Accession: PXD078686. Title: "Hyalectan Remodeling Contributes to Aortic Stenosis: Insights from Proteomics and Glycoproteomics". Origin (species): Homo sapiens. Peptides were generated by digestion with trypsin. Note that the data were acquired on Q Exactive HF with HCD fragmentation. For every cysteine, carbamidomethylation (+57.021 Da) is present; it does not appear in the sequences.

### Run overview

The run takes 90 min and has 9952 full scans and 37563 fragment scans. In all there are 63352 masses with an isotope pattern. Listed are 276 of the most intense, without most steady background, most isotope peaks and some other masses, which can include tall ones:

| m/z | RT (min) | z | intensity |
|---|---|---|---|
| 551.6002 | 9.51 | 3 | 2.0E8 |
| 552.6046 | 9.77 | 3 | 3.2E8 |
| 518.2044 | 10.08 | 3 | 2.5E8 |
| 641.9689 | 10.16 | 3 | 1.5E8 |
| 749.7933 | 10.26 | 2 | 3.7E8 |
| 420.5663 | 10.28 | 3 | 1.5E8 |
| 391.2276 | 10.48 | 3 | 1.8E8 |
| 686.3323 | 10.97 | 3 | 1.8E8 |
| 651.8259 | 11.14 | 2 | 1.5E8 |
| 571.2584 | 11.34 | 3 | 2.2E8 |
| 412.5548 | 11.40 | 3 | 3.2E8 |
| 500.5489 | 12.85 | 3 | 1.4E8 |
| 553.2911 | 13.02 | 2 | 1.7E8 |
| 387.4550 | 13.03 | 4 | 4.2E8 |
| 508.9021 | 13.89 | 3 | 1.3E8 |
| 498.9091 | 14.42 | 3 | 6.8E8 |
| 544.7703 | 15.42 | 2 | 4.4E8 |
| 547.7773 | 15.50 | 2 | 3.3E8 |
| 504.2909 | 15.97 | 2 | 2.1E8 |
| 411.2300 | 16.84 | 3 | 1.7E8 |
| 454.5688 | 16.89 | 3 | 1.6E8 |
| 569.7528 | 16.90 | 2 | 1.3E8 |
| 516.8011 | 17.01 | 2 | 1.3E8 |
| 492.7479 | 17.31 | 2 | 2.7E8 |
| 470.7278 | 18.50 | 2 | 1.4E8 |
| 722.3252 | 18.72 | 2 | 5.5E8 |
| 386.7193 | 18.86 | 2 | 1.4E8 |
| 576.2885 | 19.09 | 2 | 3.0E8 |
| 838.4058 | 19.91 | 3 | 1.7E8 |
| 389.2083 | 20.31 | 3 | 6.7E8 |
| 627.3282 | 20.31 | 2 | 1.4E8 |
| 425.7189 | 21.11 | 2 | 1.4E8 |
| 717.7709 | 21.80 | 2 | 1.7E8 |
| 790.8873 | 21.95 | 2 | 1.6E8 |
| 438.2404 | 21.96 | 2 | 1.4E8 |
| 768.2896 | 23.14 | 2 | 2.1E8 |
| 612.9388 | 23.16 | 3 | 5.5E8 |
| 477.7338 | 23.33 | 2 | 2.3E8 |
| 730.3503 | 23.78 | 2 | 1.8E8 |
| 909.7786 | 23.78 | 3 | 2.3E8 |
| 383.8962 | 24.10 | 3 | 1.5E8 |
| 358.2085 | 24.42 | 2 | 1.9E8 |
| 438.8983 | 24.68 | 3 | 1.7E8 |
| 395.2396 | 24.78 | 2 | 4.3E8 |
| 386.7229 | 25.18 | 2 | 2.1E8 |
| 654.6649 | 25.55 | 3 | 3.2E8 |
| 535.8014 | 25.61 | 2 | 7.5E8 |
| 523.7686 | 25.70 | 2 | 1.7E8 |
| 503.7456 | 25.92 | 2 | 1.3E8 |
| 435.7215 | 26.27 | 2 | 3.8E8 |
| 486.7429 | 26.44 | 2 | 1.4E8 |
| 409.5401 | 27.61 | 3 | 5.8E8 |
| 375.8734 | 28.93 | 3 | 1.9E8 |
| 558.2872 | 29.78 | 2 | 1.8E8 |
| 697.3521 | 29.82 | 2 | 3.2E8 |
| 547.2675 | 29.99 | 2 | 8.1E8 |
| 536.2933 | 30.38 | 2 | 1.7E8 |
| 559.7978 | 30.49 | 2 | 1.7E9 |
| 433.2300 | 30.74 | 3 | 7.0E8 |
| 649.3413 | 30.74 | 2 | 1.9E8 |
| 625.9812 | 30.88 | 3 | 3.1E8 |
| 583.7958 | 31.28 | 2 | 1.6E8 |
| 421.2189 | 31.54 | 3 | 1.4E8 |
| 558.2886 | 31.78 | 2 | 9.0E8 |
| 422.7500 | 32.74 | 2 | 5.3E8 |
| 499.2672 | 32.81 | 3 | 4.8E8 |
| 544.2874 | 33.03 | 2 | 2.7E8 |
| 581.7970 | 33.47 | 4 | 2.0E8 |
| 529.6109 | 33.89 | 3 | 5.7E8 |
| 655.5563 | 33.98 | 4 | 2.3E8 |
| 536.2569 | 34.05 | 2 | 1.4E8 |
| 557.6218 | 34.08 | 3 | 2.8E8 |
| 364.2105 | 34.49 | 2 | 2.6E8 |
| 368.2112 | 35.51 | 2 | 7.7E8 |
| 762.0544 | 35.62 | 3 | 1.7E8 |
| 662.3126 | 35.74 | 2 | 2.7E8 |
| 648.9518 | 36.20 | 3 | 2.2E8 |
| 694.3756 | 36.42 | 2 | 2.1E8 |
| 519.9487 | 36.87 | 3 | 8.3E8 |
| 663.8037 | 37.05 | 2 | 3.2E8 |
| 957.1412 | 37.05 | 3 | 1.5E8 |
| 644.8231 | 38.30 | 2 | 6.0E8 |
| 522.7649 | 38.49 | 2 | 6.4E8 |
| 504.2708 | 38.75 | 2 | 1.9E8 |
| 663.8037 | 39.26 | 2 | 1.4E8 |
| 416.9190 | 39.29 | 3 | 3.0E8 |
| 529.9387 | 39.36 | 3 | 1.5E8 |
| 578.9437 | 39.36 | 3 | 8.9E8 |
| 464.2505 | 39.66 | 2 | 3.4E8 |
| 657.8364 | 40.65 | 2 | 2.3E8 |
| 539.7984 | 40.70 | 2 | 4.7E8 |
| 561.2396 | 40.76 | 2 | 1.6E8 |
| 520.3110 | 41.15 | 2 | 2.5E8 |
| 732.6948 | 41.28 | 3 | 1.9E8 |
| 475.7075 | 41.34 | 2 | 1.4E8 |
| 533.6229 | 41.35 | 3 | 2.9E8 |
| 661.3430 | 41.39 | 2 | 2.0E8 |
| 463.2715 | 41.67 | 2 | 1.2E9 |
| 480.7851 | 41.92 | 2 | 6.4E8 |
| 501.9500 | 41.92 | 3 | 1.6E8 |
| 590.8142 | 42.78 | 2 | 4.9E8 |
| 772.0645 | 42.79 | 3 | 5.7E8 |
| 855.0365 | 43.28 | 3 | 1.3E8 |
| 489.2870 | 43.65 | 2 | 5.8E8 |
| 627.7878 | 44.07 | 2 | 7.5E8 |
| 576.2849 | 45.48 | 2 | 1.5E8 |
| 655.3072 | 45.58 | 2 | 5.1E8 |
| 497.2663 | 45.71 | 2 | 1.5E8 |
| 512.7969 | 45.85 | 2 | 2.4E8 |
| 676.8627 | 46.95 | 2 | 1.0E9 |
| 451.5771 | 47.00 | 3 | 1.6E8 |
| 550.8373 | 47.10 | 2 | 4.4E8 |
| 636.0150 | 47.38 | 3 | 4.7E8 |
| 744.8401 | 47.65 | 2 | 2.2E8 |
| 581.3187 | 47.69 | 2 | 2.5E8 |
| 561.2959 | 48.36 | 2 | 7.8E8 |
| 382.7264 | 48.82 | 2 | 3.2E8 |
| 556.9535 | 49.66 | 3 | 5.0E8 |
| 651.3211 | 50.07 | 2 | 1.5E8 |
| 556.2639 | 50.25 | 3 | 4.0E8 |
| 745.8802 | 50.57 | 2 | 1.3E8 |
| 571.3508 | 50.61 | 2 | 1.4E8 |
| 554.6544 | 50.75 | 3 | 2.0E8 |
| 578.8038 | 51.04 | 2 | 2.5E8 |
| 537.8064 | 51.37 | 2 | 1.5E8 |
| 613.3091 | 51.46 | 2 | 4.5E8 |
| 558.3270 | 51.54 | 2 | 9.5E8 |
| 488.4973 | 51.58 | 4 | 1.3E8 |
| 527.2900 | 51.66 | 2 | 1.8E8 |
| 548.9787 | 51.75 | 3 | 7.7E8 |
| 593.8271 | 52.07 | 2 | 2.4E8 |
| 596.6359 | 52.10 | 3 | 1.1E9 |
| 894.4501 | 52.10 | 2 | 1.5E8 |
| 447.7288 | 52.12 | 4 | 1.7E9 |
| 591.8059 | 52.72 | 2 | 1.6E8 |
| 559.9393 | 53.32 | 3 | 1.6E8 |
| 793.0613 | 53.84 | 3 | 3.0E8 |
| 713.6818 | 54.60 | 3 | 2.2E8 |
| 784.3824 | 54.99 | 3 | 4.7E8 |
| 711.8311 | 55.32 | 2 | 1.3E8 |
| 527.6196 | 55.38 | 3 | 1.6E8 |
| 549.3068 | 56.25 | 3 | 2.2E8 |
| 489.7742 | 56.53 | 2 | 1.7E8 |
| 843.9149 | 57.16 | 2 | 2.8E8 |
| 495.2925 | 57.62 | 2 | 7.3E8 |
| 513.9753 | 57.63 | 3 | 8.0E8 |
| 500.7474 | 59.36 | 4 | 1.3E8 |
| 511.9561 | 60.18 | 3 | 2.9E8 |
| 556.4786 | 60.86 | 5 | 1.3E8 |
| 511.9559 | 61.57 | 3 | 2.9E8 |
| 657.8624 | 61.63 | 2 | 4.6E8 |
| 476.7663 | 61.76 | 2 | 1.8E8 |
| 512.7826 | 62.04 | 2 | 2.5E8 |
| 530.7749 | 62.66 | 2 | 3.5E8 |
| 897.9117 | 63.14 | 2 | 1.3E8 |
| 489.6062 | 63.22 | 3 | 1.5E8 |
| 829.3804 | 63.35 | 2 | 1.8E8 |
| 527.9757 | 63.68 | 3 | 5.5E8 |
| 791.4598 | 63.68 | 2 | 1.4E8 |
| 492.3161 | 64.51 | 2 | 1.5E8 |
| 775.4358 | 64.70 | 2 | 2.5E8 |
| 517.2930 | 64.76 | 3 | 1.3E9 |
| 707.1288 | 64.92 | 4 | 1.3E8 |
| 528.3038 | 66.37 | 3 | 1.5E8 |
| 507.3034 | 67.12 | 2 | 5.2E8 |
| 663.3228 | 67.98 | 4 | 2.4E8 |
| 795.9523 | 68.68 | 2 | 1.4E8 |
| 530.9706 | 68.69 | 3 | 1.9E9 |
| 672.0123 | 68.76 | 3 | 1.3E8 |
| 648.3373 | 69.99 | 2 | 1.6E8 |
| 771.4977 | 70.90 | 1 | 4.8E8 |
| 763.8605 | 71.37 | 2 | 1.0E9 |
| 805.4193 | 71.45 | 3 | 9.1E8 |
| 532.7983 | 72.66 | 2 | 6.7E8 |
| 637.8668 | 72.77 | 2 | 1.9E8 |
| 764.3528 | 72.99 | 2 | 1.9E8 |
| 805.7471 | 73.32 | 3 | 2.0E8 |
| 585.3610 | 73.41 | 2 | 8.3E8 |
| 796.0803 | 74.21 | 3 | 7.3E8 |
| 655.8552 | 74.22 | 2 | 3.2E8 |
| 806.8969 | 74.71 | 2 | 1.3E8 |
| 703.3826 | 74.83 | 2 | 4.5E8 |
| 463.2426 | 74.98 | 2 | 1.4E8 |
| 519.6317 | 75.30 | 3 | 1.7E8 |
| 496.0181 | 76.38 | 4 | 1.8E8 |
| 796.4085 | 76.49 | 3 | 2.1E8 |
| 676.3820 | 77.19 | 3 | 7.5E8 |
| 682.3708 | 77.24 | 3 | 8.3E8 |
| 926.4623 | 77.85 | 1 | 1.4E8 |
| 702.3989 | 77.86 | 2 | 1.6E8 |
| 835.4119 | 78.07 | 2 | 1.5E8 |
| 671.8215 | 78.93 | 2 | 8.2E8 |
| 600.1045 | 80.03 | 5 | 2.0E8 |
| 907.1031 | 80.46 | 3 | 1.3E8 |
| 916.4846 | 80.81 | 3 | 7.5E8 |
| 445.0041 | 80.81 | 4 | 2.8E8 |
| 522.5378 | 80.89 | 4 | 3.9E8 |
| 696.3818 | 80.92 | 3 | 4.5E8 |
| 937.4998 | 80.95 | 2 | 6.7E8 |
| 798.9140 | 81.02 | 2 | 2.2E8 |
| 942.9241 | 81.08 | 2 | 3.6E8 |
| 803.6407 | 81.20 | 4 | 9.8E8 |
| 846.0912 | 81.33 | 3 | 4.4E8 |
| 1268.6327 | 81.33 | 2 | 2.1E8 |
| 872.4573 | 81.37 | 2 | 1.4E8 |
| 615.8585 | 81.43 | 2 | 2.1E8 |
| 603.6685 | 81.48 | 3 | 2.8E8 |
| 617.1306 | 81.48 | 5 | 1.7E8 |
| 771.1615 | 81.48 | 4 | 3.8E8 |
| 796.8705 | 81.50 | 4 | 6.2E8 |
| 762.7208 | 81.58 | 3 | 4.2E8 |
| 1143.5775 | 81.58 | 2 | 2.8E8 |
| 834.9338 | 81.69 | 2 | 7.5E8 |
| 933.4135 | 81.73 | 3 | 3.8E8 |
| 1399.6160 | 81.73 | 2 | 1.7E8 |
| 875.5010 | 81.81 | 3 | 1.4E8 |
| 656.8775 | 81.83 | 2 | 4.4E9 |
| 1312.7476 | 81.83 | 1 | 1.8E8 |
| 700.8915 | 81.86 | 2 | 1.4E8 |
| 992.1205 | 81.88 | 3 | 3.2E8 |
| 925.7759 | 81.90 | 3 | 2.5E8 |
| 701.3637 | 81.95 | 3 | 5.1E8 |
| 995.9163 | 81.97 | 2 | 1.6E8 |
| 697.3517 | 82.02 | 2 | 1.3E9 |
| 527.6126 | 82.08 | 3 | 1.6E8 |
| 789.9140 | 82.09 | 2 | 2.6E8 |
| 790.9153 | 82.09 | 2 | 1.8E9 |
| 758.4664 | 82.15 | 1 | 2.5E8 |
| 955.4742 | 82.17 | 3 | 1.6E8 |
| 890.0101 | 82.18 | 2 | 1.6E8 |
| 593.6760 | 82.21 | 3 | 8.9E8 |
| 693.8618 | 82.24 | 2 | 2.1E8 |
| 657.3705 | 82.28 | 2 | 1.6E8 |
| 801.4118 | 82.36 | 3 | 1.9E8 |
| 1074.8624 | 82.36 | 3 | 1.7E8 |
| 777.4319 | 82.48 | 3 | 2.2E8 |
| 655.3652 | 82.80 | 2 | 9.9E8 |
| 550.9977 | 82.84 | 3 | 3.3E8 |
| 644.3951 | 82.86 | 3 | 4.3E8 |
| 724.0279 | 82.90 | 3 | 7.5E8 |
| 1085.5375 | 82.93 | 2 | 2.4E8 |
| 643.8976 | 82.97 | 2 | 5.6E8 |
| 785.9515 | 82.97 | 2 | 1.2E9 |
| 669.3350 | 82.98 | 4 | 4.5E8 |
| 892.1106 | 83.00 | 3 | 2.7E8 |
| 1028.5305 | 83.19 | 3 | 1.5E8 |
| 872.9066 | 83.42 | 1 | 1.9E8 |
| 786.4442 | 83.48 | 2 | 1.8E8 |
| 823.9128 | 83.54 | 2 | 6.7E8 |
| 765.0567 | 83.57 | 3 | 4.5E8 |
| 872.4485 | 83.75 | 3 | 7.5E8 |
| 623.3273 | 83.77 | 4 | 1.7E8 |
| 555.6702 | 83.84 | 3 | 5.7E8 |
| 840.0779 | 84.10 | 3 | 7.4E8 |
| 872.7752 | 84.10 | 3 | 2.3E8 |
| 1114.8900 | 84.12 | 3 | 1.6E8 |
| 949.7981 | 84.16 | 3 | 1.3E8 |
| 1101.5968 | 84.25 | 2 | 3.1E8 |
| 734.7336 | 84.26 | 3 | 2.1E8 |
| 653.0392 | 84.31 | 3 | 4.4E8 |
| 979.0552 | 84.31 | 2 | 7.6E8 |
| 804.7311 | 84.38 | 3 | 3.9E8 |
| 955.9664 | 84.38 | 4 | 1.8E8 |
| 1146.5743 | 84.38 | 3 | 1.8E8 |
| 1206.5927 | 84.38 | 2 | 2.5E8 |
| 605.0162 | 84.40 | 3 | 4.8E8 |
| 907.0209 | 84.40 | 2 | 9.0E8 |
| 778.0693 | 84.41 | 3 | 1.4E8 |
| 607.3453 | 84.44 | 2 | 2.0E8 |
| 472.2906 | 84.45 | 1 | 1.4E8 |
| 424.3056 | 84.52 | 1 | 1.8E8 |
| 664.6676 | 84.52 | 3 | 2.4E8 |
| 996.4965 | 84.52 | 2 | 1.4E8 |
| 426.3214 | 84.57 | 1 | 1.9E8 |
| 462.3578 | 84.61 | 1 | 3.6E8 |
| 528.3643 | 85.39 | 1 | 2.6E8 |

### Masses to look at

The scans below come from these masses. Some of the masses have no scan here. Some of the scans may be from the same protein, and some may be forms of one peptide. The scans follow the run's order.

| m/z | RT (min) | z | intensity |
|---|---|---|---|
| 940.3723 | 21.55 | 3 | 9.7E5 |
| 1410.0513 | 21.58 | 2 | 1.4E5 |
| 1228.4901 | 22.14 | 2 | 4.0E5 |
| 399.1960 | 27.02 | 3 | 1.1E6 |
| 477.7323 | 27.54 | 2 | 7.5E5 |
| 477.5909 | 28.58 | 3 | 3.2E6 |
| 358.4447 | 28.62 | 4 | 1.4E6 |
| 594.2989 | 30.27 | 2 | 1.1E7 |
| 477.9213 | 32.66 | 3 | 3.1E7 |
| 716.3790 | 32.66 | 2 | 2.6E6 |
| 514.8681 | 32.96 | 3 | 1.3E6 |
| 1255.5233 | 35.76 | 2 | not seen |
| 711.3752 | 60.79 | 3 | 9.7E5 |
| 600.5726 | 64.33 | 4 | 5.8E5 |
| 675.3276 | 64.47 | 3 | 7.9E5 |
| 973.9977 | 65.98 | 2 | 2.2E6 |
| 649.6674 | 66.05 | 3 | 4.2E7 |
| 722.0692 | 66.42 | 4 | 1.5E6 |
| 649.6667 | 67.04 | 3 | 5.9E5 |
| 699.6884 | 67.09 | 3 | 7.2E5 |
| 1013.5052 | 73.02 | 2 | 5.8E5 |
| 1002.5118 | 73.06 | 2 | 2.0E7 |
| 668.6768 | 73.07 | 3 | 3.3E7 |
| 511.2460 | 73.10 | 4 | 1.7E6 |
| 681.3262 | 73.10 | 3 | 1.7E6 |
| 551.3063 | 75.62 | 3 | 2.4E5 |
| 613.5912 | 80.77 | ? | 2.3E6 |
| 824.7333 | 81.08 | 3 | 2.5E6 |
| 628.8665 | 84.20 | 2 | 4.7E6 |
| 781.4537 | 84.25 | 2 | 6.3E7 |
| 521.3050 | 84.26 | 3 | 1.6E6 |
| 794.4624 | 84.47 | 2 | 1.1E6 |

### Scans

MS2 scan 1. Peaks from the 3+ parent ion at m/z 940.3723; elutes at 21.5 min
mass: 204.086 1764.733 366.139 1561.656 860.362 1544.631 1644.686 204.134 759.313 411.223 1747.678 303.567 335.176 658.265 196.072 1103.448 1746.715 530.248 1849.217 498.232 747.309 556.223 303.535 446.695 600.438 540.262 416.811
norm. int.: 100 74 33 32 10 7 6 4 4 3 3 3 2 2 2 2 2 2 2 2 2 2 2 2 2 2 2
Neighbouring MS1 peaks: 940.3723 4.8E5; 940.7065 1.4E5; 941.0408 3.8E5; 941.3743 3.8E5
Best match: ISEEN(+1257.45)ETTCYMGK
Confidence: 90%
Source protein: Complement factor H (CFH, P08603)
Peak labels:
  204.13 y2
  335.18 y3
  498.23 y4
  658.27 y5
  759.31 y6
  860.36 y7
  1103.45 y9
  556.22 b5-NH3
  204.09 HexNAc
  366.14 HexHexNAc
  1561.66 Y0
  1764.73 Y1

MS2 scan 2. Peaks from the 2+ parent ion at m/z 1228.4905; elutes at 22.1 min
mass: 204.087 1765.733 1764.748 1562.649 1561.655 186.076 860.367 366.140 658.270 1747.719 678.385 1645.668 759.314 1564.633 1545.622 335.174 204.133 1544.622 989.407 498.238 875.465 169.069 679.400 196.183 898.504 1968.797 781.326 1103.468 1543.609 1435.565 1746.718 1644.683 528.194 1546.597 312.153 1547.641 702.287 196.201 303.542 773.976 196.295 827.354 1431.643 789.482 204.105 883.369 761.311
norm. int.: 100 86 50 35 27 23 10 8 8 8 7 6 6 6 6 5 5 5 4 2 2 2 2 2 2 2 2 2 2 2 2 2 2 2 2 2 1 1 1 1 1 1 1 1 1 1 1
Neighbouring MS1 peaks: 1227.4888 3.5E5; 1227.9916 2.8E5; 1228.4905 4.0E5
Best match: ISEEN(+892.32)ETTCYMGK at M+2
Confidence: 90%
Source protein: Complement factor H (CFH, P08603)
Peak labels:
  204.13 y2
  335.17 y3
  498.24 y4
  658.27 y5
  759.31 y6
  860.37 y7
  989.41 y8
  702.29 b6
  312.15 b3-H2O
  186.08 HexNAc-H2O
  204.09 HexNAc
  366.14 HexHexNAc
  528.19 Hex2HexNAc
  781.33 Y0²⁺
  1561.66 Y0
  1764.75 Y1
  1562.65 Y0 13C

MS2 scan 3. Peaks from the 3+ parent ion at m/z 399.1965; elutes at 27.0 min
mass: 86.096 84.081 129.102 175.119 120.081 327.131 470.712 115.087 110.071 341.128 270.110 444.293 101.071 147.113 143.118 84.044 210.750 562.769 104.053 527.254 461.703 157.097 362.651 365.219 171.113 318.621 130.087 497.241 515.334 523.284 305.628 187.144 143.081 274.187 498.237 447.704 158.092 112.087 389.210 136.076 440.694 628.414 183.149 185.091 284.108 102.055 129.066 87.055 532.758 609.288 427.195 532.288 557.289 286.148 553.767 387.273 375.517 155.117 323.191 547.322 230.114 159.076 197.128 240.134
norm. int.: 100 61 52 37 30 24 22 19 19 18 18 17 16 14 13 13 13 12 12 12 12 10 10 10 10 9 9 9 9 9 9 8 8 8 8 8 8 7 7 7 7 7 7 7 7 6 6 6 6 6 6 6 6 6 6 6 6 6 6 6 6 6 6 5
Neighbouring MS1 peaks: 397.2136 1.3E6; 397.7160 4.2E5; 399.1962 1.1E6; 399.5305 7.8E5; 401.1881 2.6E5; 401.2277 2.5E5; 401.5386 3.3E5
Best match: AAISGENAGLVR with a calcium ion in place of two protons (+37.947 Da) (unlocalised)
Confidence: 90%
Source protein: Inter-alpha-trypsin inhibitor heavy chain H1 (ITIH1, P19827)
Peak labels:
  175.12 y1
  274.19 y2
  387.27 y3
  444.29 y4
  515.33 y5
  427.20 y8²⁺
  470.71 y9²⁺
  527.25 y10²⁺
  562.77 y11²⁺
  375.52 y11³⁺
  143.08 b2
  158.09 y1-NH3
  461.70 y9-H2O²⁺
  553.77 y11-H2O²⁺
  115.09 a2
  86.10 L/I immonium
  87.06 N immonium
  112.09 R-NH3 immonium

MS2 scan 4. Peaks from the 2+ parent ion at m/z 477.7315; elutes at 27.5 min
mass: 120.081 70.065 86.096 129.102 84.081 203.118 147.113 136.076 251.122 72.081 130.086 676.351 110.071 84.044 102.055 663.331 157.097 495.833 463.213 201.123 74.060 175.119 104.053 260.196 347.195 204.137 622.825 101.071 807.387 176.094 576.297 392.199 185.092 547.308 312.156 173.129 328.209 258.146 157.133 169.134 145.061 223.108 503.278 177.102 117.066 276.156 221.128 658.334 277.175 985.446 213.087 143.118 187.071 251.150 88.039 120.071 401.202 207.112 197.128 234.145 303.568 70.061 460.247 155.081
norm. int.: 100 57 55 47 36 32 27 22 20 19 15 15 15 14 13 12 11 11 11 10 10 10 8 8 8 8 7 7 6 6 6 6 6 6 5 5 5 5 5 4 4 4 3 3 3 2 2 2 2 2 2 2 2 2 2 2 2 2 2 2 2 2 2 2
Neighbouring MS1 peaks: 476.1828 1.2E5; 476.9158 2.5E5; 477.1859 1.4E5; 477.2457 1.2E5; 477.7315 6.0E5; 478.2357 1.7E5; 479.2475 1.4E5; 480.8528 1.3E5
Best match: SGFSLGSDGK
Confidence: 90%
Source protein: Prolow-density lipoprotein receptor-related protein 1 (LRP1, Q07954)
Peak labels:
  147.11 y1
  204.14 y2
  463.21 y5
  576.30 y6
  663.33 y7
  145.06 b2
  129.10 y1-H2O
  130.09 y1-NH3
  223.11 y5-H2O²⁺
  117.07 a2
  258.15 internal SLG
  84.08 K-NH3 immonium
  86.10 L/I immonium
  88.04 D immonium
  120.08 F immonium
Apparently also in the isolation window: FMETVAEK, charge 2, m/z 477.73; its peaks: y2 276.16, y3 347.20, y5 547.31, y6 676.35, y7 807.39

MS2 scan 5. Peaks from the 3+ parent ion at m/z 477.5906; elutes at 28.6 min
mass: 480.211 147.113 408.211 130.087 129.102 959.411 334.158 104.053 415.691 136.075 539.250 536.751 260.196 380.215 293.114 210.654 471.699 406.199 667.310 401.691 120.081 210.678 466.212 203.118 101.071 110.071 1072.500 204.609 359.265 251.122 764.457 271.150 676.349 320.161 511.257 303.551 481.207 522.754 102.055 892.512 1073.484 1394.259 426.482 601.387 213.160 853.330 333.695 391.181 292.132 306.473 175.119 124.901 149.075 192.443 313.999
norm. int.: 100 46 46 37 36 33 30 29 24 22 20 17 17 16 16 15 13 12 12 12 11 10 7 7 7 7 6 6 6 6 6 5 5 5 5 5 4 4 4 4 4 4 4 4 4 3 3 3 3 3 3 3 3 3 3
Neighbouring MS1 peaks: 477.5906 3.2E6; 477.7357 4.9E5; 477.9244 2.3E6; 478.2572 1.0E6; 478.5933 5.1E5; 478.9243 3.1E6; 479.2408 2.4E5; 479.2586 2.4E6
Best match: RNHMQYEIVIK
Confidence: 99%
Source protein: Inter-alpha-trypsin inhibitor heavy chain H1 (ITIH1, P19827)
Peak labels:
  147.11 y1
  260.20 y2
  359.27 y3
  601.39 y5
  764.46 y6
  892.51 y7
  271.15 b2
  408.21 b3
  204.61 b3²⁺
  539.25 b4
  667.31 b5
  334.16 b5²⁺
  415.69 b6²⁺
  959.41 b7
  480.21 b7²⁺
  1072.50 b8
  536.75 b8²⁺
  129.10 y1-H2O
  130.09 y1-NH3
  391.18 b3-NH3
  471.70 b7-NH3²⁺
  380.22 a3
  511.26 a4
  213.16 internal IV
  293.11 internal YE
  406.20 internal YEI
  101.07 Q immonium
  102.06 E immonium
  104.05 M immonium
  110.07 H immonium
  136.08 Y immonium

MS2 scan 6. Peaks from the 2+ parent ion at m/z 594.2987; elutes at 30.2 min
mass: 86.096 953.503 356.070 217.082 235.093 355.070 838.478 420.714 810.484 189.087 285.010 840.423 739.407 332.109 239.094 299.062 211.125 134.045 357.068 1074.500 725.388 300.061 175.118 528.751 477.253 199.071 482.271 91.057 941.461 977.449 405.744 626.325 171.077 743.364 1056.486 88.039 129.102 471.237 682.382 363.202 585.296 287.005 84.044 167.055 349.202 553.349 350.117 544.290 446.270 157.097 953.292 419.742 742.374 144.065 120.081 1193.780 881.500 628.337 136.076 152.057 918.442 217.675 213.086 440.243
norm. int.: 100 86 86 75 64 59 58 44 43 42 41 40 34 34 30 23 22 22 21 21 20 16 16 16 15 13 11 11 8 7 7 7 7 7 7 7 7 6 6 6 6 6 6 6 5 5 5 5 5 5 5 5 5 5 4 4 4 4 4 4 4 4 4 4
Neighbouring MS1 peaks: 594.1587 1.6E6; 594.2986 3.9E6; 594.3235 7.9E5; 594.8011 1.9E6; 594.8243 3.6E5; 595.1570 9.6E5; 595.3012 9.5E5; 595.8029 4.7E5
Best match: LPDRVTGVDTD
Confidence: 99%
Source protein: Inter-alpha-trypsin inhibitor heavy chain H1 (ITIH1, P19827)
Peak labels:
  134.05 y1
  235.09 y2
  350.12 y3
  977.45 y9
  1074.50 y10
  482.27 b4
  682.38 b6
  739.41 b7
  838.48 b8
  419.74 b8²⁺
  953.50 b9
  477.25 b9²⁺
  217.08 y2-H2O
  332.11 y3-H2O
  1056.49 y10-H2O
  528.75 y10-H2O²⁺
  810.48 a8
  585.30 precursor-H2O²⁺
  129.10 internal GV-CO
  157.10 internal GV
  213.09 internal PD
  626.33 internal PDRVTG
  86.10 L/I immonium
  88.04 D immonium

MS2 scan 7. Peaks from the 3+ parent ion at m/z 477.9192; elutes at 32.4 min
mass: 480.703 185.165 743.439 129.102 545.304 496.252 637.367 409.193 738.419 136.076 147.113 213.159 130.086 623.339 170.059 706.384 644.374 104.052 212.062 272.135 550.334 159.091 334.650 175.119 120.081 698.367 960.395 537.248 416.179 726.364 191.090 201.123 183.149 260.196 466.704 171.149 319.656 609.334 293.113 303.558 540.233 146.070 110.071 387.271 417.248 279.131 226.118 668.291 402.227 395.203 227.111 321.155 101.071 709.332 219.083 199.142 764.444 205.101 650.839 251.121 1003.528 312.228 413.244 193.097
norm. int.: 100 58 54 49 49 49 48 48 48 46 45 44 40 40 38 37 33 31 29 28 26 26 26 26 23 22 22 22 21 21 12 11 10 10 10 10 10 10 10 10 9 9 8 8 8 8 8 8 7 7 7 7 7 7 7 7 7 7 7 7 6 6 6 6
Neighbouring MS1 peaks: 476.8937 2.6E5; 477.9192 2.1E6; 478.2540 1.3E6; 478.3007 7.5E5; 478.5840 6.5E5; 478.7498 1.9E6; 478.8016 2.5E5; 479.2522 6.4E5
Against scan 5, the neutral mass is about 0.99 Da heavier. Shared peaks include that scan's y1, y2 and y6. Shifted by that mass, divided by the ion's charge: scan 5's b2 to 272.14, b3 to 409.19, b3²⁺ to 205.10, b4 to 540.23, b5 to 668.29.
Best match: RN(+0.98)HMQYEIVIK
Confidence: 99%
Source protein: Inter-alpha-trypsin inhibitor heavy chain H1 (ITIH1, P19827)
Peak labels:
  147.11 y1
  260.20 y2
  764.44 y6
  272.14 b2
  409.19 b3
  205.10 b3²⁺
  540.23 b4
  668.29 b5
  334.65 b5²⁺
  416.18 b6²⁺
  960.40 b7
  480.70 b7²⁺
  537.25 b8²⁺
  129.10 y1-H2O
  130.09 y1-NH3
  101.07 Q immonium
  104.05 M immonium
  110.07 H immonium
  136.08 Y immonium

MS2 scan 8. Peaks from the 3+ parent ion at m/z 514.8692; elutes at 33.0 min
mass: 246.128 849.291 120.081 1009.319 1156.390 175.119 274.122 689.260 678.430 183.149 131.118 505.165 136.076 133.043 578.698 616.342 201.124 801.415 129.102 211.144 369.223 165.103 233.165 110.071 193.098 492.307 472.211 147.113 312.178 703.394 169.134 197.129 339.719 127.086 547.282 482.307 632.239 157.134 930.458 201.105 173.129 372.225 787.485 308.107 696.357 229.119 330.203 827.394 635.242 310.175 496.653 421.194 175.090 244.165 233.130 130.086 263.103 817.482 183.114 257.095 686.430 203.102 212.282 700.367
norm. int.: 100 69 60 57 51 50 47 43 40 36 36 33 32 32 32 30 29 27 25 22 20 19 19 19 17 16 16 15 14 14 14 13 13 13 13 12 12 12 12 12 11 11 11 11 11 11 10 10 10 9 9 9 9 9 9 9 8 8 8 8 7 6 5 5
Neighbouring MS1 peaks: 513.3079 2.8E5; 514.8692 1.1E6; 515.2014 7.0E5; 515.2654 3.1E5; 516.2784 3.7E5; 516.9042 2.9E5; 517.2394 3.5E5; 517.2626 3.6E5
Best match: ICIFCCGCCHR
Confidence: 99%
Source protein: Hepcidin (HAMP, P81172)
Peak labels:
  175.12 y1
  312.18 y2
  472.21 y3
  632.24 y4
  689.26 y5
  849.29 y6
  1009.32 y7
  505.17 y7²⁺
  1156.39 y8
  578.70 y8²⁺
  635.24 y9²⁺
  274.12 b2
  308.11 y4-NH3²⁺
  496.65 y7-NH3²⁺
  246.13 a2
  110.07 H immonium
  120.08 F immonium
  133.04 C(cam) immonium

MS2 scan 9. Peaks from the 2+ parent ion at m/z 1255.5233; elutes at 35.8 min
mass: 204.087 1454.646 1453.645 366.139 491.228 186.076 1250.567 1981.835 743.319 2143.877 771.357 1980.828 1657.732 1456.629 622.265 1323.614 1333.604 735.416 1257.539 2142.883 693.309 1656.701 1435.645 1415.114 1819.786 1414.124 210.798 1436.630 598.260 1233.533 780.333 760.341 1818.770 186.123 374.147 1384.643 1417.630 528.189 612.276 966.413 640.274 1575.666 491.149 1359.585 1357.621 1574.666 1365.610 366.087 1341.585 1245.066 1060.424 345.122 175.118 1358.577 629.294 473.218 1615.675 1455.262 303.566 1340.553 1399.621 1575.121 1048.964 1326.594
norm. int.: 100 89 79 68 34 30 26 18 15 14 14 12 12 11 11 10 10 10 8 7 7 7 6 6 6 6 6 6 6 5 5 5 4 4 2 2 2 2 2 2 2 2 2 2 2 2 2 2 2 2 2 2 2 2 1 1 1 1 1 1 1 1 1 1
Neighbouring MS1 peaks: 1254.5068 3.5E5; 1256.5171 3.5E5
Best match: LGNWSAMPSCK with an N-glycan of about 1257 Da, composition not settled, taking the precursor as the M+2 isotope peak
Confidence: 90%
Source protein: Beta-2-glycoprotein 1 (APOH, P02749)
Peak labels:
  491.23 y4
  622.27 y5
  780.33 y7
  966.41 y8
  760.34 b7
  473.22 y4-H2O
  612.28 b6-NH3
  743.32 b7-NH3
  186.08 HexNAc-H2O
  204.09 HexNAc
  366.14 HexHexNAc
  528.19 Hex2HexNAc
  1250.57 Y0
  1453.65 Y1
  1818.77 Y3
  1980.83 Y4
  2142.88 Y5
  345.12 internal PSC
  1454.65 Y1 13C
  1819.79 Y3 13C
  1981.84 Y4 13C
  2143.88 Y5 13C

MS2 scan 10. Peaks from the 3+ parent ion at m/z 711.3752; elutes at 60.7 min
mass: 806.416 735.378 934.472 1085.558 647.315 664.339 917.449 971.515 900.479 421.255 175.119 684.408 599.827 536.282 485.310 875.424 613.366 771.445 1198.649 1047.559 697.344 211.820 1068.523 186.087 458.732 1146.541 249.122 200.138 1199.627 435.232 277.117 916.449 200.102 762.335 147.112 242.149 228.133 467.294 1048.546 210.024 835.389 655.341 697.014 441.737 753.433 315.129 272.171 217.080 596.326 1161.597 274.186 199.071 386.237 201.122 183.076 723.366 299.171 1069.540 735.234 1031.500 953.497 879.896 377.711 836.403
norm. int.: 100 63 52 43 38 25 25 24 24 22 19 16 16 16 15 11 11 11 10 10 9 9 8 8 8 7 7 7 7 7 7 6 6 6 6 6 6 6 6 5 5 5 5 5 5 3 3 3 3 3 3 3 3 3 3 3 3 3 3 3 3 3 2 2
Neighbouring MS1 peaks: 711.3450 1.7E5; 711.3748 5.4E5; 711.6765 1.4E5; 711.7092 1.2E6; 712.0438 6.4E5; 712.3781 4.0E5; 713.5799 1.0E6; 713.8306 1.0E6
Best match: KGSLVQASEANLQAAQDFVR
Confidence: 99%
Source protein: Inter-alpha-trypsin inhibitor heavy chain H1 (ITIH1, P19827)
Peak labels:
  175.12 y1
  274.19 y2
  421.26 y3
  536.28 y4
  664.34 y5
  735.38 y6
  806.42 y7
  934.47 y8
  1047.56 y9
  1161.60 y10
  386.24 b4
  485.31 b5
  613.37 b6
  684.41 b7
  900.48 b9
  971.52 b10
  1085.56 b11
  1198.65 b12
  599.83 b12²⁺
  647.32 y5-NH3
  917.45 y8-NH3
  458.73 y8-H2O²⁺
  467.29 b5-H2O
  753.43 b8-H2O
  377.71 b8-NH3²⁺
  441.74 b9-H2O²⁺
  953.50 b10-H2O
  1068.52 b11-NH3
  655.34 b13-NH3²⁺
  186.09 internal AN
  199.07 internal SE-H2O
  200.10 internal QA
  200.14 internal VQ-CO
  201.12 internal SL
  217.08 internal SE
  228.13 internal VQ
  242.15 internal LQ
  299.17 internal VQA
  315.13 internal EAN

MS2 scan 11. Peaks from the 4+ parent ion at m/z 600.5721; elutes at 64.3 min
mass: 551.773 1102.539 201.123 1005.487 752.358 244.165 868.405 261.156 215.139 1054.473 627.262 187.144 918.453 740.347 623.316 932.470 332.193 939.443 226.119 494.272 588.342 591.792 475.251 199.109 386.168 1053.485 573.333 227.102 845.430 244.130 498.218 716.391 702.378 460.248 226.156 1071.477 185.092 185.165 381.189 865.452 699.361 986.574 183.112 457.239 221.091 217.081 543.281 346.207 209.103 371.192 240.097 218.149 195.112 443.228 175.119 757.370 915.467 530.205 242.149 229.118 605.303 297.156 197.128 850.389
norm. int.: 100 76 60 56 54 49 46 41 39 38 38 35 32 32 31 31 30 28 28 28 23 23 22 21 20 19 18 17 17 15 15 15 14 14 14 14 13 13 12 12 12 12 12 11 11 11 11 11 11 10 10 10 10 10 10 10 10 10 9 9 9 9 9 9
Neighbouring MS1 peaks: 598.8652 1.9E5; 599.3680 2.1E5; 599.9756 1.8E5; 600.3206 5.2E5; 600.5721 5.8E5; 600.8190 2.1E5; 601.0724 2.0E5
Best match: GQPKAAPSVTLFPPSSEELQANK at M+3
Confidence: 90%
Source protein: Immunoglobulin lambda constant 2 (IGLC2, P0DOY2) (or a close relative)
Peak labels:
  261.16 y2
  332.19 y3
  460.25 y4
  573.33 y5
  702.38 y6
  918.45 y8
  1005.49 y9
  1102.54 y10
  551.77 y10²⁺
  244.13 y2-NH3
  443.23 y4-NH3
  591.79 y11-NH3²⁺
  371.19 internal ELQ
  498.22 internal PPSSE
  627.26 internal PPSSEE

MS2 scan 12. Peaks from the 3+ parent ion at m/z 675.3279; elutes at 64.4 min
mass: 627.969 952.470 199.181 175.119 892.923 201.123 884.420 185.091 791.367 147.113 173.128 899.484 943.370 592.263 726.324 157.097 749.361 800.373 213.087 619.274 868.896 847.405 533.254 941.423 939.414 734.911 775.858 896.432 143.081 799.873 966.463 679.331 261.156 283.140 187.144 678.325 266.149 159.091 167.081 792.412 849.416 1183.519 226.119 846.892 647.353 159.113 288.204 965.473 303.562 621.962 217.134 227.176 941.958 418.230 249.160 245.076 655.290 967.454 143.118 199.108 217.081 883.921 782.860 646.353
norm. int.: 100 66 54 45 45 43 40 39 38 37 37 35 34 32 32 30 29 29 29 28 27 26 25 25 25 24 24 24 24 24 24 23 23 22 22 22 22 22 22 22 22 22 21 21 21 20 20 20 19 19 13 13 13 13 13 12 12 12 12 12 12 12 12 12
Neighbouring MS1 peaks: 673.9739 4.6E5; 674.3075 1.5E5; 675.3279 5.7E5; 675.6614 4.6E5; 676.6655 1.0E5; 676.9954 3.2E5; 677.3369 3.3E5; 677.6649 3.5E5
Best match: AAPSVTLFPPSSEELQANK with a calcium ion in place of two protons (+37.947 Da) (unlocalised)
Confidence: 40%
Source protein: Immunoglobulin lambda constant 2 (IGLC2, P0DOY2) (or a close relative), if the peptide is right
Peak labels:
  147.11 y1
  261.16 y2
  619.27 y11²⁺
  799.87 y14²⁺
  849.42 y15²⁺
  892.92 y16²⁺
  627.97 y17³⁺
  143.08 b2
  791.37 y14-NH3²⁺
  883.92 y16-H2O²⁺
  800.37 y14²⁺ 13C

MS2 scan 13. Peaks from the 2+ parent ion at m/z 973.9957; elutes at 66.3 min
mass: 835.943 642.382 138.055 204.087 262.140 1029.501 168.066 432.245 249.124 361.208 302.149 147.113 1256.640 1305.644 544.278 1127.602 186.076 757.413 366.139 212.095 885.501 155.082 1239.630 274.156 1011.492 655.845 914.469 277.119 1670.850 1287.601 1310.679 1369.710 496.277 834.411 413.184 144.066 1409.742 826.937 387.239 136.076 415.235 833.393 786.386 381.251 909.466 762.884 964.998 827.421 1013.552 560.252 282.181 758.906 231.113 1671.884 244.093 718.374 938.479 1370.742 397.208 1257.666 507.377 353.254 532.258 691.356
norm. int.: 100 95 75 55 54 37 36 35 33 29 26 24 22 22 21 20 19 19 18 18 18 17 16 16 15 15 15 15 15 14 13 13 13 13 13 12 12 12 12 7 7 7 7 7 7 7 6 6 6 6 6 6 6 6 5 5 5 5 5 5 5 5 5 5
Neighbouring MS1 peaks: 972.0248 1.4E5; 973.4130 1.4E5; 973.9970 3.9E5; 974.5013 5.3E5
Best match: EFPGFLENQKDPLAVDK
Confidence: 99%
Source protein: Protein S100-A10 (S100A10, P60903)
Peak labels:
  147.11 y1
  262.14 y2
  361.21 y3
  432.25 y4
  642.38 y6
  757.41 y7
  885.50 y8
  1013.55 y9
  1127.60 y10
  1256.64 y11
  1369.71 y12
  758.91 y13²⁺
  1670.85 y15
  835.94 y15²⁺
  909.47 y16²⁺
  277.12 b2
  691.36 b6
  1239.63 y11-NH3
  826.94 y15-H2O²⁺
  827.42 y15-NH3²⁺
  413.18 b4-H2O
  560.25 b5-H2O
  1287.60 b11-H2O
  834.41 b15-H2O²⁺
  249.12 a2
  965.00 precursor-H2O²⁺
  155.08 internal PG
  244.09 internal EN
  282.18 internal PLA
  302.15 internal FPG
  381.25 internal PLAV
  397.21 internal DPLA
  415.24 internal PGFL
  496.28 internal PLAVD
  544.28 internal PGFLE

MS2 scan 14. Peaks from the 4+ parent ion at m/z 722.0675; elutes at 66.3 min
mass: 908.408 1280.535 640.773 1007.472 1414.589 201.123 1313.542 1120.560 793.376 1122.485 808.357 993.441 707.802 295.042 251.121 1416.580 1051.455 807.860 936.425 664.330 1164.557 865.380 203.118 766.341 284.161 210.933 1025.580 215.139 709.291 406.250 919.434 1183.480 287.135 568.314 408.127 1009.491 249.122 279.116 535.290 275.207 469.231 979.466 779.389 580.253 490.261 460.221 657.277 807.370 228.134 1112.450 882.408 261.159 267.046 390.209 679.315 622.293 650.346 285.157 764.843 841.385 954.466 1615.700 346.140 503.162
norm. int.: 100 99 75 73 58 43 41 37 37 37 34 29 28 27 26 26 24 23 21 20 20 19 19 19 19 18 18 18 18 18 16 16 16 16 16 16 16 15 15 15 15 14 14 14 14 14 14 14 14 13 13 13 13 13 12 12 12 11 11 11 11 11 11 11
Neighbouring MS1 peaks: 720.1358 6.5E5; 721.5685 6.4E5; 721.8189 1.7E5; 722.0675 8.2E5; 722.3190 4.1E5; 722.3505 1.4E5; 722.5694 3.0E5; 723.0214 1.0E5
Best match: unidentified

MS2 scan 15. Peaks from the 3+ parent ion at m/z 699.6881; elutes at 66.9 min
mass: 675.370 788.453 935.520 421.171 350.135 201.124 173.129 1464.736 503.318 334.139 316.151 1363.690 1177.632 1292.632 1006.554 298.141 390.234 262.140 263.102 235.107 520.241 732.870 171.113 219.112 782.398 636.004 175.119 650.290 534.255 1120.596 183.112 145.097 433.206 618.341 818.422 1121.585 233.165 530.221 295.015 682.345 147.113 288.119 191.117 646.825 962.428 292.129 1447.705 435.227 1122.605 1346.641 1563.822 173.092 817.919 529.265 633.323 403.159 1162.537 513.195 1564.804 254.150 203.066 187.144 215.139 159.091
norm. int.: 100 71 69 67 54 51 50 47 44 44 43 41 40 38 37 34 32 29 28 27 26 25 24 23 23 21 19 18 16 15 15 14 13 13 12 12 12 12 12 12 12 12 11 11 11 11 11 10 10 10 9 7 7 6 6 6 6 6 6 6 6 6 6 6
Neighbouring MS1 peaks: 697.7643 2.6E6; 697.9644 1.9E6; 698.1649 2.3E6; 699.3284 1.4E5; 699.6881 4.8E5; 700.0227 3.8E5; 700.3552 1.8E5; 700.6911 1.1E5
Best match: ISDFAVTADGNAFIGDIKDK
Confidence: 99%
Source protein: Inter-alpha-trypsin inhibitor heavy chain H1 (ITIH1, P19827)
Peak labels:
  147.11 y1
  262.14 y2
  390.23 y3
  503.32 y4
  618.34 y5
  675.37 y6
  788.45 y7
  935.52 y8
  1006.55 y9
  1120.60 y10
  1177.63 y11
  1292.63 y12
  646.83 y12²⁺
  1363.69 y13
  682.35 y13²⁺
  1464.74 y14
  732.87 y14²⁺
  1563.82 y15
  782.40 y15²⁺
  817.92 y16²⁺
  201.12 b2
  316.15 b3
  534.26 b5
  633.32 b6
  1162.54 b12
  1346.64 y13-NH3
  1447.71 y14-NH3
  183.11 b2-H2O
  298.14 b3-H2O
  173.13 a2
  145.10 internal TA-CO
  171.11 internal AV
  173.09 internal TA
  191.12 internal FA-CO
  203.07 internal SD
  219.11 internal FA
  235.11 internal DF-CO
  263.10 internal DF
  288.12 internal TAD
  334.14 internal DFA
  350.14 internal SDF
  421.17 internal SDFA
  433.21 internal DFAV
  818.42 y16²⁺ 13C

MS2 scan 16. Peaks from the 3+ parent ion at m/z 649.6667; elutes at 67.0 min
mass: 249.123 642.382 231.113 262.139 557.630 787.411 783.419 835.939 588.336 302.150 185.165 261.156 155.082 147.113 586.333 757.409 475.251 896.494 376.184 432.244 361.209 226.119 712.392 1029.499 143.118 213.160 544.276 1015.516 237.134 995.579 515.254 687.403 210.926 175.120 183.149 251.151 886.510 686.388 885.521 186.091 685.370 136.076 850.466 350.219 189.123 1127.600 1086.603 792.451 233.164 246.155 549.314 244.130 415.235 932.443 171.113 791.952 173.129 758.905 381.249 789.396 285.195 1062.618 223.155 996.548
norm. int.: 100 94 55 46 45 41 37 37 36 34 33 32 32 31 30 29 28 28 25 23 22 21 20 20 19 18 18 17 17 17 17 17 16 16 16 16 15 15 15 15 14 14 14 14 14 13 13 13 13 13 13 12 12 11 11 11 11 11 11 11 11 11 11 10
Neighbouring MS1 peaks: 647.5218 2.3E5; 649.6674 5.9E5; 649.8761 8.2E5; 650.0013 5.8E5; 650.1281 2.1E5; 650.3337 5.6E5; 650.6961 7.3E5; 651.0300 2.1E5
Same neutral mass as scan 13, in a different charge state. Shared peaks include scan 13's y2, y3, y4, y6, y7, y10, y13²⁺ and y15²⁺.
Best match: EFPGFLENQKDPLAVDK
Confidence: 99%
Source protein: Protein S100-A10 (S100A10, P60903)
Peak labels:
  147.11 y1
  262.14 y2
  361.21 y3
  432.24 y4
  642.38 y6
  757.41 y7
  1127.60 y10
  685.37 y12²⁺
  758.91 y13²⁺
  787.41 y14²⁺
  835.94 y15²⁺
  557.63 y15³⁺
  244.13 y2-H2O
  996.55 y9-NH3
  249.12 a2
  302.15 internal FPG
  381.25 internal PLAV
  415.24 internal PGFL
  544.28 internal PGFLE

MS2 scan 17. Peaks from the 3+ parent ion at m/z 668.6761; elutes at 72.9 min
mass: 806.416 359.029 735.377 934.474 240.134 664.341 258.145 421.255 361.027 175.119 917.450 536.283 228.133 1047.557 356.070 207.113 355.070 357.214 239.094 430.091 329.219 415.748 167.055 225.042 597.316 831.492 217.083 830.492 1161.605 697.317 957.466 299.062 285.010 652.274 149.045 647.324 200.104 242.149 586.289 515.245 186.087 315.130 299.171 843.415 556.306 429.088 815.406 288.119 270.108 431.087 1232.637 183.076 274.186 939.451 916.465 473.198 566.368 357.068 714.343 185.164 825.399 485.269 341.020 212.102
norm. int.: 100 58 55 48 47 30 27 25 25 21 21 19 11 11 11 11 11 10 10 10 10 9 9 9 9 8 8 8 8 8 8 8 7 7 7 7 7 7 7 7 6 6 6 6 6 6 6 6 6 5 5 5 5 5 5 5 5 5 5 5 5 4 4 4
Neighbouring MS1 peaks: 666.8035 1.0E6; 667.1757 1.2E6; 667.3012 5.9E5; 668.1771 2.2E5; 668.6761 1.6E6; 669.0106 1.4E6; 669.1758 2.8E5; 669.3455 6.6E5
Relative to scan 10, the neutral mass is about 128.10 Da lighter. The peaks in common include scan 10's y3, y4, y5, y6, y7, y8, y9 and y10. Moved by the same mass: scan 10's b4 to 258.15 (b3 here), b5 to 357.21 (b4 here), b6 to 485.27 (b5 here), b7 to 556.31 (b6 here), b10 to 843.42 (b9 here).
Best match: GSLVQASEANLQAAQDFVR
Confidence: 99%
Source protein: Inter-alpha-trypsin inhibitor heavy chain H1 (ITIH1, P19827)
Peak labels:
  175.12 y1
  274.19 y2
  421.26 y3
  536.28 y4
  664.34 y5
  735.38 y6
  806.42 y7
  934.47 y8
  1047.56 y9
  1161.61 y10
  1232.64 y11
  258.15 b3
  357.21 b4
  485.27 b5
  556.31 b6
  843.42 b9
  957.47 b10
  916.47 y8-H2O
  917.45 y8-NH3
  815.41 y15-H2O²⁺
  240.13 b3-H2O
  825.40 b9-H2O
  939.45 b10-H2O
  329.22 a4
  186.09 internal AN
  200.10 internal QA
  217.08 internal SE
  228.13 internal VQ
  242.15 internal LQ
  270.11 internal ASE-H2O
  288.12 internal ASE
  299.17 internal VQA
  315.13 internal EAN

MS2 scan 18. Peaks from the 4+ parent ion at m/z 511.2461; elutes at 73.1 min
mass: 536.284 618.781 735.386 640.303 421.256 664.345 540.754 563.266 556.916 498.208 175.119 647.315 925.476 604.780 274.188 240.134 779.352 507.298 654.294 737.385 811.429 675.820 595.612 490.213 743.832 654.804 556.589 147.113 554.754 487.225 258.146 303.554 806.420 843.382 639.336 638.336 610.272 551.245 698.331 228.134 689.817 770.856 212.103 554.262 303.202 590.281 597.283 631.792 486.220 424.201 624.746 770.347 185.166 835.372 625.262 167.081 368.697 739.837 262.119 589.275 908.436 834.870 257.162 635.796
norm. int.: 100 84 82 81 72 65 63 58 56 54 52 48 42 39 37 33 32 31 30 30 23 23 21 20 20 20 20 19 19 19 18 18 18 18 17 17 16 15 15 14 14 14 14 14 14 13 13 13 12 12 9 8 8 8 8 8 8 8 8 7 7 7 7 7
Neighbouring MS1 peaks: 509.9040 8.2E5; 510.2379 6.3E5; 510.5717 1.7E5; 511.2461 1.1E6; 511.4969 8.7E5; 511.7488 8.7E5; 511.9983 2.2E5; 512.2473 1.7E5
Compared with scan 17, this peptide measures about 37.95 Da heavier. Shared peaks include scan 17's b3, y1, y2, y3, y4, y5, y6 and y7.
Best match: GSLVQASEANLQAAQDFVR and a calcium ion in place of two protons (+37.947 Da), position not fixed by the fragments
Confidence: 90%
Source protein: Inter-alpha-trypsin inhibitor heavy chain H1 (ITIH1, P19827)
Peak labels:
  175.12 y1
  274.19 y2
  421.26 y3
  536.28 y4
  664.35 y5
  735.39 y6
  806.42 y7
  743.83 y13²⁺
  779.35 y14²⁺
  843.38 y15²⁺
  258.15 b3
  257.16 y2-NH3
  647.32 y5-NH3
  770.35 y14-H2O²⁺
  834.87 y15-NH3²⁺
  240.13 b3-H2O
  835.37 y15-NH3²⁺ 13C

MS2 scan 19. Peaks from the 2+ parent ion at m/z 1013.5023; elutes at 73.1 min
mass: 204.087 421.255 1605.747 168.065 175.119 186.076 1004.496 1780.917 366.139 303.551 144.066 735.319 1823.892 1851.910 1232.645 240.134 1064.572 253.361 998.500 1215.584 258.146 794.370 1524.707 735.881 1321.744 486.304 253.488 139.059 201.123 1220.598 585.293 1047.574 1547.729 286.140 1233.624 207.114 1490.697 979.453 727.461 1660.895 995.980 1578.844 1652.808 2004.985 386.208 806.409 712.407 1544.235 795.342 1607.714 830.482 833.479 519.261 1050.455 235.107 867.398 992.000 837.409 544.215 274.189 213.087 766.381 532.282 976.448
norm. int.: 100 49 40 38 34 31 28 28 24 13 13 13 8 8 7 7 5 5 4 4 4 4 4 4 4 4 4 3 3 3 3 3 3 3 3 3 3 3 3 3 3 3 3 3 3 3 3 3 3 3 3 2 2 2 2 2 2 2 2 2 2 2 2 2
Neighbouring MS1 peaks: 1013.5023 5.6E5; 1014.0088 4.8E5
Best match: GSLVQASEANLQAAQDFVR, carrying a sodium ion in place of a proton (+21.982 Da) at an undetermined site
Confidence: 40%
Source protein: Inter-alpha-trypsin inhibitor heavy chain H1 (ITIH1, P19827), if the peptide is right
Peak labels:
  175.12 y1
  274.19 y2
  421.26 y3
  806.41 y7
  1047.57 y9
  1232.65 y11
  258.15 b3
  794.37 b8
  979.45 b10
  1220.60 b12
  1490.70 b15
  1605.75 b16
  1851.91 b18
  519.26 y4-NH3
  1524.71 y14-NH3
  240.13 b3-H2O
  1823.89 a18
  1004.50 precursor-H2O²⁺
  386.21 internal VQAS

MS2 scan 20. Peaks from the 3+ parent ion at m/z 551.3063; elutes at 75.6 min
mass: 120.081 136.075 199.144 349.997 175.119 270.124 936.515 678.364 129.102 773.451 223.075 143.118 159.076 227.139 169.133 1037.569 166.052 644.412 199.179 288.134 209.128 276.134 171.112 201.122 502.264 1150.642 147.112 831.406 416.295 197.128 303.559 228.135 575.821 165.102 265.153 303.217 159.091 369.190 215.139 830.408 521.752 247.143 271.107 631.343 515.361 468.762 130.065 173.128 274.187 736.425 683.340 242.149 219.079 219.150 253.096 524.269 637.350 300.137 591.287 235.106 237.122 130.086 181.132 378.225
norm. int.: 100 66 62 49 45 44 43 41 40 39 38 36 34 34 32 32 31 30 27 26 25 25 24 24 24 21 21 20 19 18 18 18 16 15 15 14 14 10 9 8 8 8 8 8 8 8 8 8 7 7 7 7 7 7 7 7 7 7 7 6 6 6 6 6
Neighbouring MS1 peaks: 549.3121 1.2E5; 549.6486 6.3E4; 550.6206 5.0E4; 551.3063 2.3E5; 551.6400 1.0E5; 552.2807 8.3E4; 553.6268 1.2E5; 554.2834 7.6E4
Best match: (+26.02)-VTFQLTYEEVLKR
Confidence: 85%
Source protein: Inter-alpha-trypsin inhibitor heavy chain H1 (ITIH1, P19827)
Peak labels:
  175.12 y1
  303.22 y2
  416.30 y3
  515.36 y4
  644.41 y5
  773.45 y6
  936.52 y7
  468.76 y7²⁺
  1037.57 y8
  1150.64 y9
  575.82 y9²⁺
  227.14 b2
  502.26 b4
  378.23 y6-H2O²⁺
  631.34 y10-NH3²⁺
  209.13 b2-H2O
  199.14 a2
  197.13 internal LT-H2O
  215.14 internal LT
  242.15 internal QL
  276.13 internal FQ
  120.08 F immonium
  136.08 Y immonium

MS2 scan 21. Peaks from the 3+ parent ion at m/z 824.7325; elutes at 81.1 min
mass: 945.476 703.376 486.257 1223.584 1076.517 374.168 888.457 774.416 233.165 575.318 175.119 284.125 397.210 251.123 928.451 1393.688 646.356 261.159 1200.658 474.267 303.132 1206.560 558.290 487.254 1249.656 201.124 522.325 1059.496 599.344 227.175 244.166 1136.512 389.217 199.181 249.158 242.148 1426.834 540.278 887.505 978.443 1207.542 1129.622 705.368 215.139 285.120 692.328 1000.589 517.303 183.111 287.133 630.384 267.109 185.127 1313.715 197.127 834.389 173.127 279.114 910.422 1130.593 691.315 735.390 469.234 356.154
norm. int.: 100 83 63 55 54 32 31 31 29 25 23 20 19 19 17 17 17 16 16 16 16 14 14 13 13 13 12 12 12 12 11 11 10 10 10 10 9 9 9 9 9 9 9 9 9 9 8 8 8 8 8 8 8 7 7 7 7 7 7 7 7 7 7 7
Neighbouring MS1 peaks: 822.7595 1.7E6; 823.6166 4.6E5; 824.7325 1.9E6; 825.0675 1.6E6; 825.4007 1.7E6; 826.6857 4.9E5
Best match: SSQALAFESSAGIFMGNAGATGLER
Confidence: 99%
Source protein: Collagen alpha-1(XV) chain (COL15A1, P39059)
Peak labels:
  175.12 y1
  474.27 y4
  575.32 y5
  646.36 y6
  703.38 y7
  774.42 y8
  888.46 y9
  945.48 y10
  1076.52 y11
  1223.58 y12
  1393.69 y14
  303.13 b3
  374.17 b4
  487.25 b5
  558.29 b6
  705.37 b7
  834.39 b8
  1136.51 b12
  287.13 y2-NH3
  928.45 y10-NH3
  1059.50 y11-NH3
  1206.56 y12-NH3
  285.12 b3-H2O
  356.15 b4-H2O
  469.23 b5-H2O
  540.28 b6-H2O
  185.13 internal AL
  233.17 internal IF-CO
  251.12 internal FM-CO
  261.16 internal IF
  279.11 internal FM
  389.22 internal AGIF

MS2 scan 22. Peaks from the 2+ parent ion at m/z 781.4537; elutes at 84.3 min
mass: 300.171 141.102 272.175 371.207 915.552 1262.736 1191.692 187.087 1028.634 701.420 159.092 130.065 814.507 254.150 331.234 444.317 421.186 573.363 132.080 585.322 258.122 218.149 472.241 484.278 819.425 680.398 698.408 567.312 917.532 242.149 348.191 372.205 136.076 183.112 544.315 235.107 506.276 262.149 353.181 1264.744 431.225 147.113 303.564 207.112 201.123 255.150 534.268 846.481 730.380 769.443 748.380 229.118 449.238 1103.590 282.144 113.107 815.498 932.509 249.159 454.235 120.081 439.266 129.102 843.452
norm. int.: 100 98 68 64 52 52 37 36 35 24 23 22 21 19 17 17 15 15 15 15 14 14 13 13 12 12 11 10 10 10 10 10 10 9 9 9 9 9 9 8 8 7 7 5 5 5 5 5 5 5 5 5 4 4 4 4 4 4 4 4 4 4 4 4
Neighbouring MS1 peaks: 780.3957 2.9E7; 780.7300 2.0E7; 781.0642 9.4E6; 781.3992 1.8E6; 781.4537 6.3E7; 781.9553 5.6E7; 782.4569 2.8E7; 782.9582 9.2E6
Best match: LWAYLTIQELLAK
Confidence: 99%
Source protein: Inter-alpha-trypsin inhibitor heavy chain H1 (ITIH1, P19827)
Peak labels:
  147.11 y1
  218.15 y2
  331.23 y3
  444.32 y4
  573.36 y5
  701.42 y6
  814.51 y7
  915.55 y8
  1028.63 y9
  1191.69 y10
  1262.74 y11
  300.17 b2
  371.21 b3
  534.27 b4
  129.10 y1-H2O
  201.12 y2-NH3
  272.18 a2
  506.28 a4
  207.11 internal AY-CO
  235.11 internal AY
  242.15 internal IQ
  258.12 internal WA
  348.19 internal AYL
  421.19 internal WAY
  449.24 internal AYLT
  472.24 internal TIQE
  484.28 internal IQEL
  136.08 Y immonium
  159.09 W immonium

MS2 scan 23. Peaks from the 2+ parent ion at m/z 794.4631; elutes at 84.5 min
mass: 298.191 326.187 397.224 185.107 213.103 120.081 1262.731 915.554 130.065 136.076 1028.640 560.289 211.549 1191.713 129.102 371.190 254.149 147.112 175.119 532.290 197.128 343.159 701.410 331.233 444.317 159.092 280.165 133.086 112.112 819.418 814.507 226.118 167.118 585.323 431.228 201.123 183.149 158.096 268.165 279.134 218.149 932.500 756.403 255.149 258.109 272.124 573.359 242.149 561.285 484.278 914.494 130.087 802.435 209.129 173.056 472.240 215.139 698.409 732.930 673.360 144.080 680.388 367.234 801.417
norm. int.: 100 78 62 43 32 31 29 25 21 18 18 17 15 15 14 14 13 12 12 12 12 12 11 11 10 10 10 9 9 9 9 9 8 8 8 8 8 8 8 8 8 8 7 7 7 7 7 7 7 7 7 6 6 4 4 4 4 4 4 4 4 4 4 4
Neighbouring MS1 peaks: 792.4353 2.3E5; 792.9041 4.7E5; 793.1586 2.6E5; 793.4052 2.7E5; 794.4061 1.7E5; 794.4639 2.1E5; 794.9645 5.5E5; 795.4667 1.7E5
Relative to scan 22, the neutral mass is about 26.02 Da heavier. Shared peaks include that scan's y4, y5, y6, y7, y8, y9, y10 and y11. Moved by the same mass: that scan's b2 to 326.19, b3 to 397.22, b4 to 560.29.
Best match: (+26.02)-LWAYLTIQELLAK
Confidence: 85%
Source protein: Inter-alpha-trypsin inhibitor heavy chain H1 (ITIH1, P19827)
Peak labels:
  147.11 y1
  218.15 y2
  331.23 y3
  444.32 y4
  573.36 y5
  701.41 y6
  814.51 y7
  915.55 y8
  1028.64 y9
  1191.71 y10
  1262.73 y11
  326.19 b2
  397.22 b3
  560.29 b4
  673.36 b5
  129.10 y1-H2O
  130.09 y1-NH3
  201.12 y2-NH3
  756.40 b6-H2O
  112.11 a1
  298.19 a2
  532.29 a4
  197.13 internal LT-H2O
  215.14 internal LT
  242.15 internal IQ
  258.11 internal QE
  371.19 internal IQE
  472.24 internal TIQE
  484.28 internal IQEL
  136.08 Y immonium
  159.09 W immonium

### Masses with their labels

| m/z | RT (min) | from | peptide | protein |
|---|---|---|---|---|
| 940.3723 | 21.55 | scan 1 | ISEEN(+1257.45)ETTCYMGK | CFH |
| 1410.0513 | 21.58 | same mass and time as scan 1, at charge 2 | ISEEN(+1257.45)ETTCYMGK | CFH |
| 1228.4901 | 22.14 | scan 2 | ISEEN(+892.32)ETTCYMGK at M+2 | CFH |
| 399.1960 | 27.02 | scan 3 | AAISGENAGLVR with a calcium ion in place of two protons (+37.947 Da) (unlocalised) | ITIH1 |
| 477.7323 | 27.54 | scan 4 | SGFSLGSDGK | LRP1 |
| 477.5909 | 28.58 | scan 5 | RNHMQYEIVIK | ITIH1 |
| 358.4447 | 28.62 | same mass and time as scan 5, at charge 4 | RNHMQYEIVIK | ITIH1 |
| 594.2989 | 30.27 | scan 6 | LPDRVTGVDTD | ITIH1 |
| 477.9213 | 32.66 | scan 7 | RN(+0.98)HMQYEIVIK | ITIH1 |
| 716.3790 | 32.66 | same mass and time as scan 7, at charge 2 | RN(+0.98)HMQYEIVIK | ITIH1 |
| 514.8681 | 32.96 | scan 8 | ICIFCCGCCHR | HAMP |
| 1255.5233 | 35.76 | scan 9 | LGNWSAMPSCK, glycosylated (about 1257 Da of glycan, composition uncertain), taking the precursor as the M+2 isotope peak | APOH |
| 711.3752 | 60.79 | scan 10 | KGSLVQASEANLQAAQDFVR | ITIH1 |
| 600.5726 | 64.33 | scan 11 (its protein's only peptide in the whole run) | GQPKAAPSVTLFPPSSEELQANK at M+3 | IGLC2 (or a close relative) (rests on one peptide) |
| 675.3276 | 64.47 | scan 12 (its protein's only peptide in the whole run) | AAPSVTLFPPSSEELQANK plus a calcium ion in place of two protons (+37.947 Da), site not determined (only a guess) | IGLC2 (or a close relative), if the peptide is right (rests on one peptide) |
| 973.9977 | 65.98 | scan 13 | EFPGFLENQKDPLAVDK | S100A10 |
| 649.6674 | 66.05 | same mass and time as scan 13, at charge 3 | EFPGFLENQKDPLAVDK | S100A10 |
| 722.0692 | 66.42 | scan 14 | no label | - |
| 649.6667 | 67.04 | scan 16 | EFPGFLENQKDPLAVDK | S100A10 |
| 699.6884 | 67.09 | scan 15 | ISDFAVTADGNAFIGDIKDK | ITIH1 |
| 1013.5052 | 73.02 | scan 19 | GSLVQASEANLQAAQDFVR + a sodium ion in place of a proton (+21.982 Da) (site open) (only a guess) | ITIH1, if the peptide is right |
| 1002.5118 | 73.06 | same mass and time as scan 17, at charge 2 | GSLVQASEANLQAAQDFVR | ITIH1 |
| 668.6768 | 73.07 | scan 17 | GSLVQASEANLQAAQDFVR | ITIH1 |
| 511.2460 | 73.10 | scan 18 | GSLVQASEANLQAAQDFVR plus a calcium ion in place of two protons (+37.947 Da), site not determined | ITIH1 |
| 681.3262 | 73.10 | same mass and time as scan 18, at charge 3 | GSLVQASEANLQAAQDFVR, carrying a calcium ion in place of two protons (+37.947 Da) at an undetermined site | ITIH1 |
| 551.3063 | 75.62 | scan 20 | (+26.02)-VTFQLTYEEVLKR | ITIH1 |
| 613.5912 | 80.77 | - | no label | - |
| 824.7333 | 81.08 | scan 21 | SSQALAFESSAGIFMGNAGATGLER | COL15A1 |
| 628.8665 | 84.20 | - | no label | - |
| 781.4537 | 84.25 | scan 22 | LWAYLTIQELLAK | ITIH1 |
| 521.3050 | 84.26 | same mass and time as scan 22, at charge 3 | LWAYLTIQELLAK | ITIH1 |
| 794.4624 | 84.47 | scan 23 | (+26.02)-LWAYLTIQELLAK | ITIH1 |

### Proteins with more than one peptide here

- Scans 3, 5, 6, 7, 10, 15, 17, 18, 20, 22 and 23: 8 peptides of Inter-alpha-trypsin inhibitor heavy chain H1 (ITIH1, P19827). These scans cover residues 97-116, 126-137, 158-180, 341-360, 565-577 and 662-672 of its 911 residues. Scan 19 may belong here too.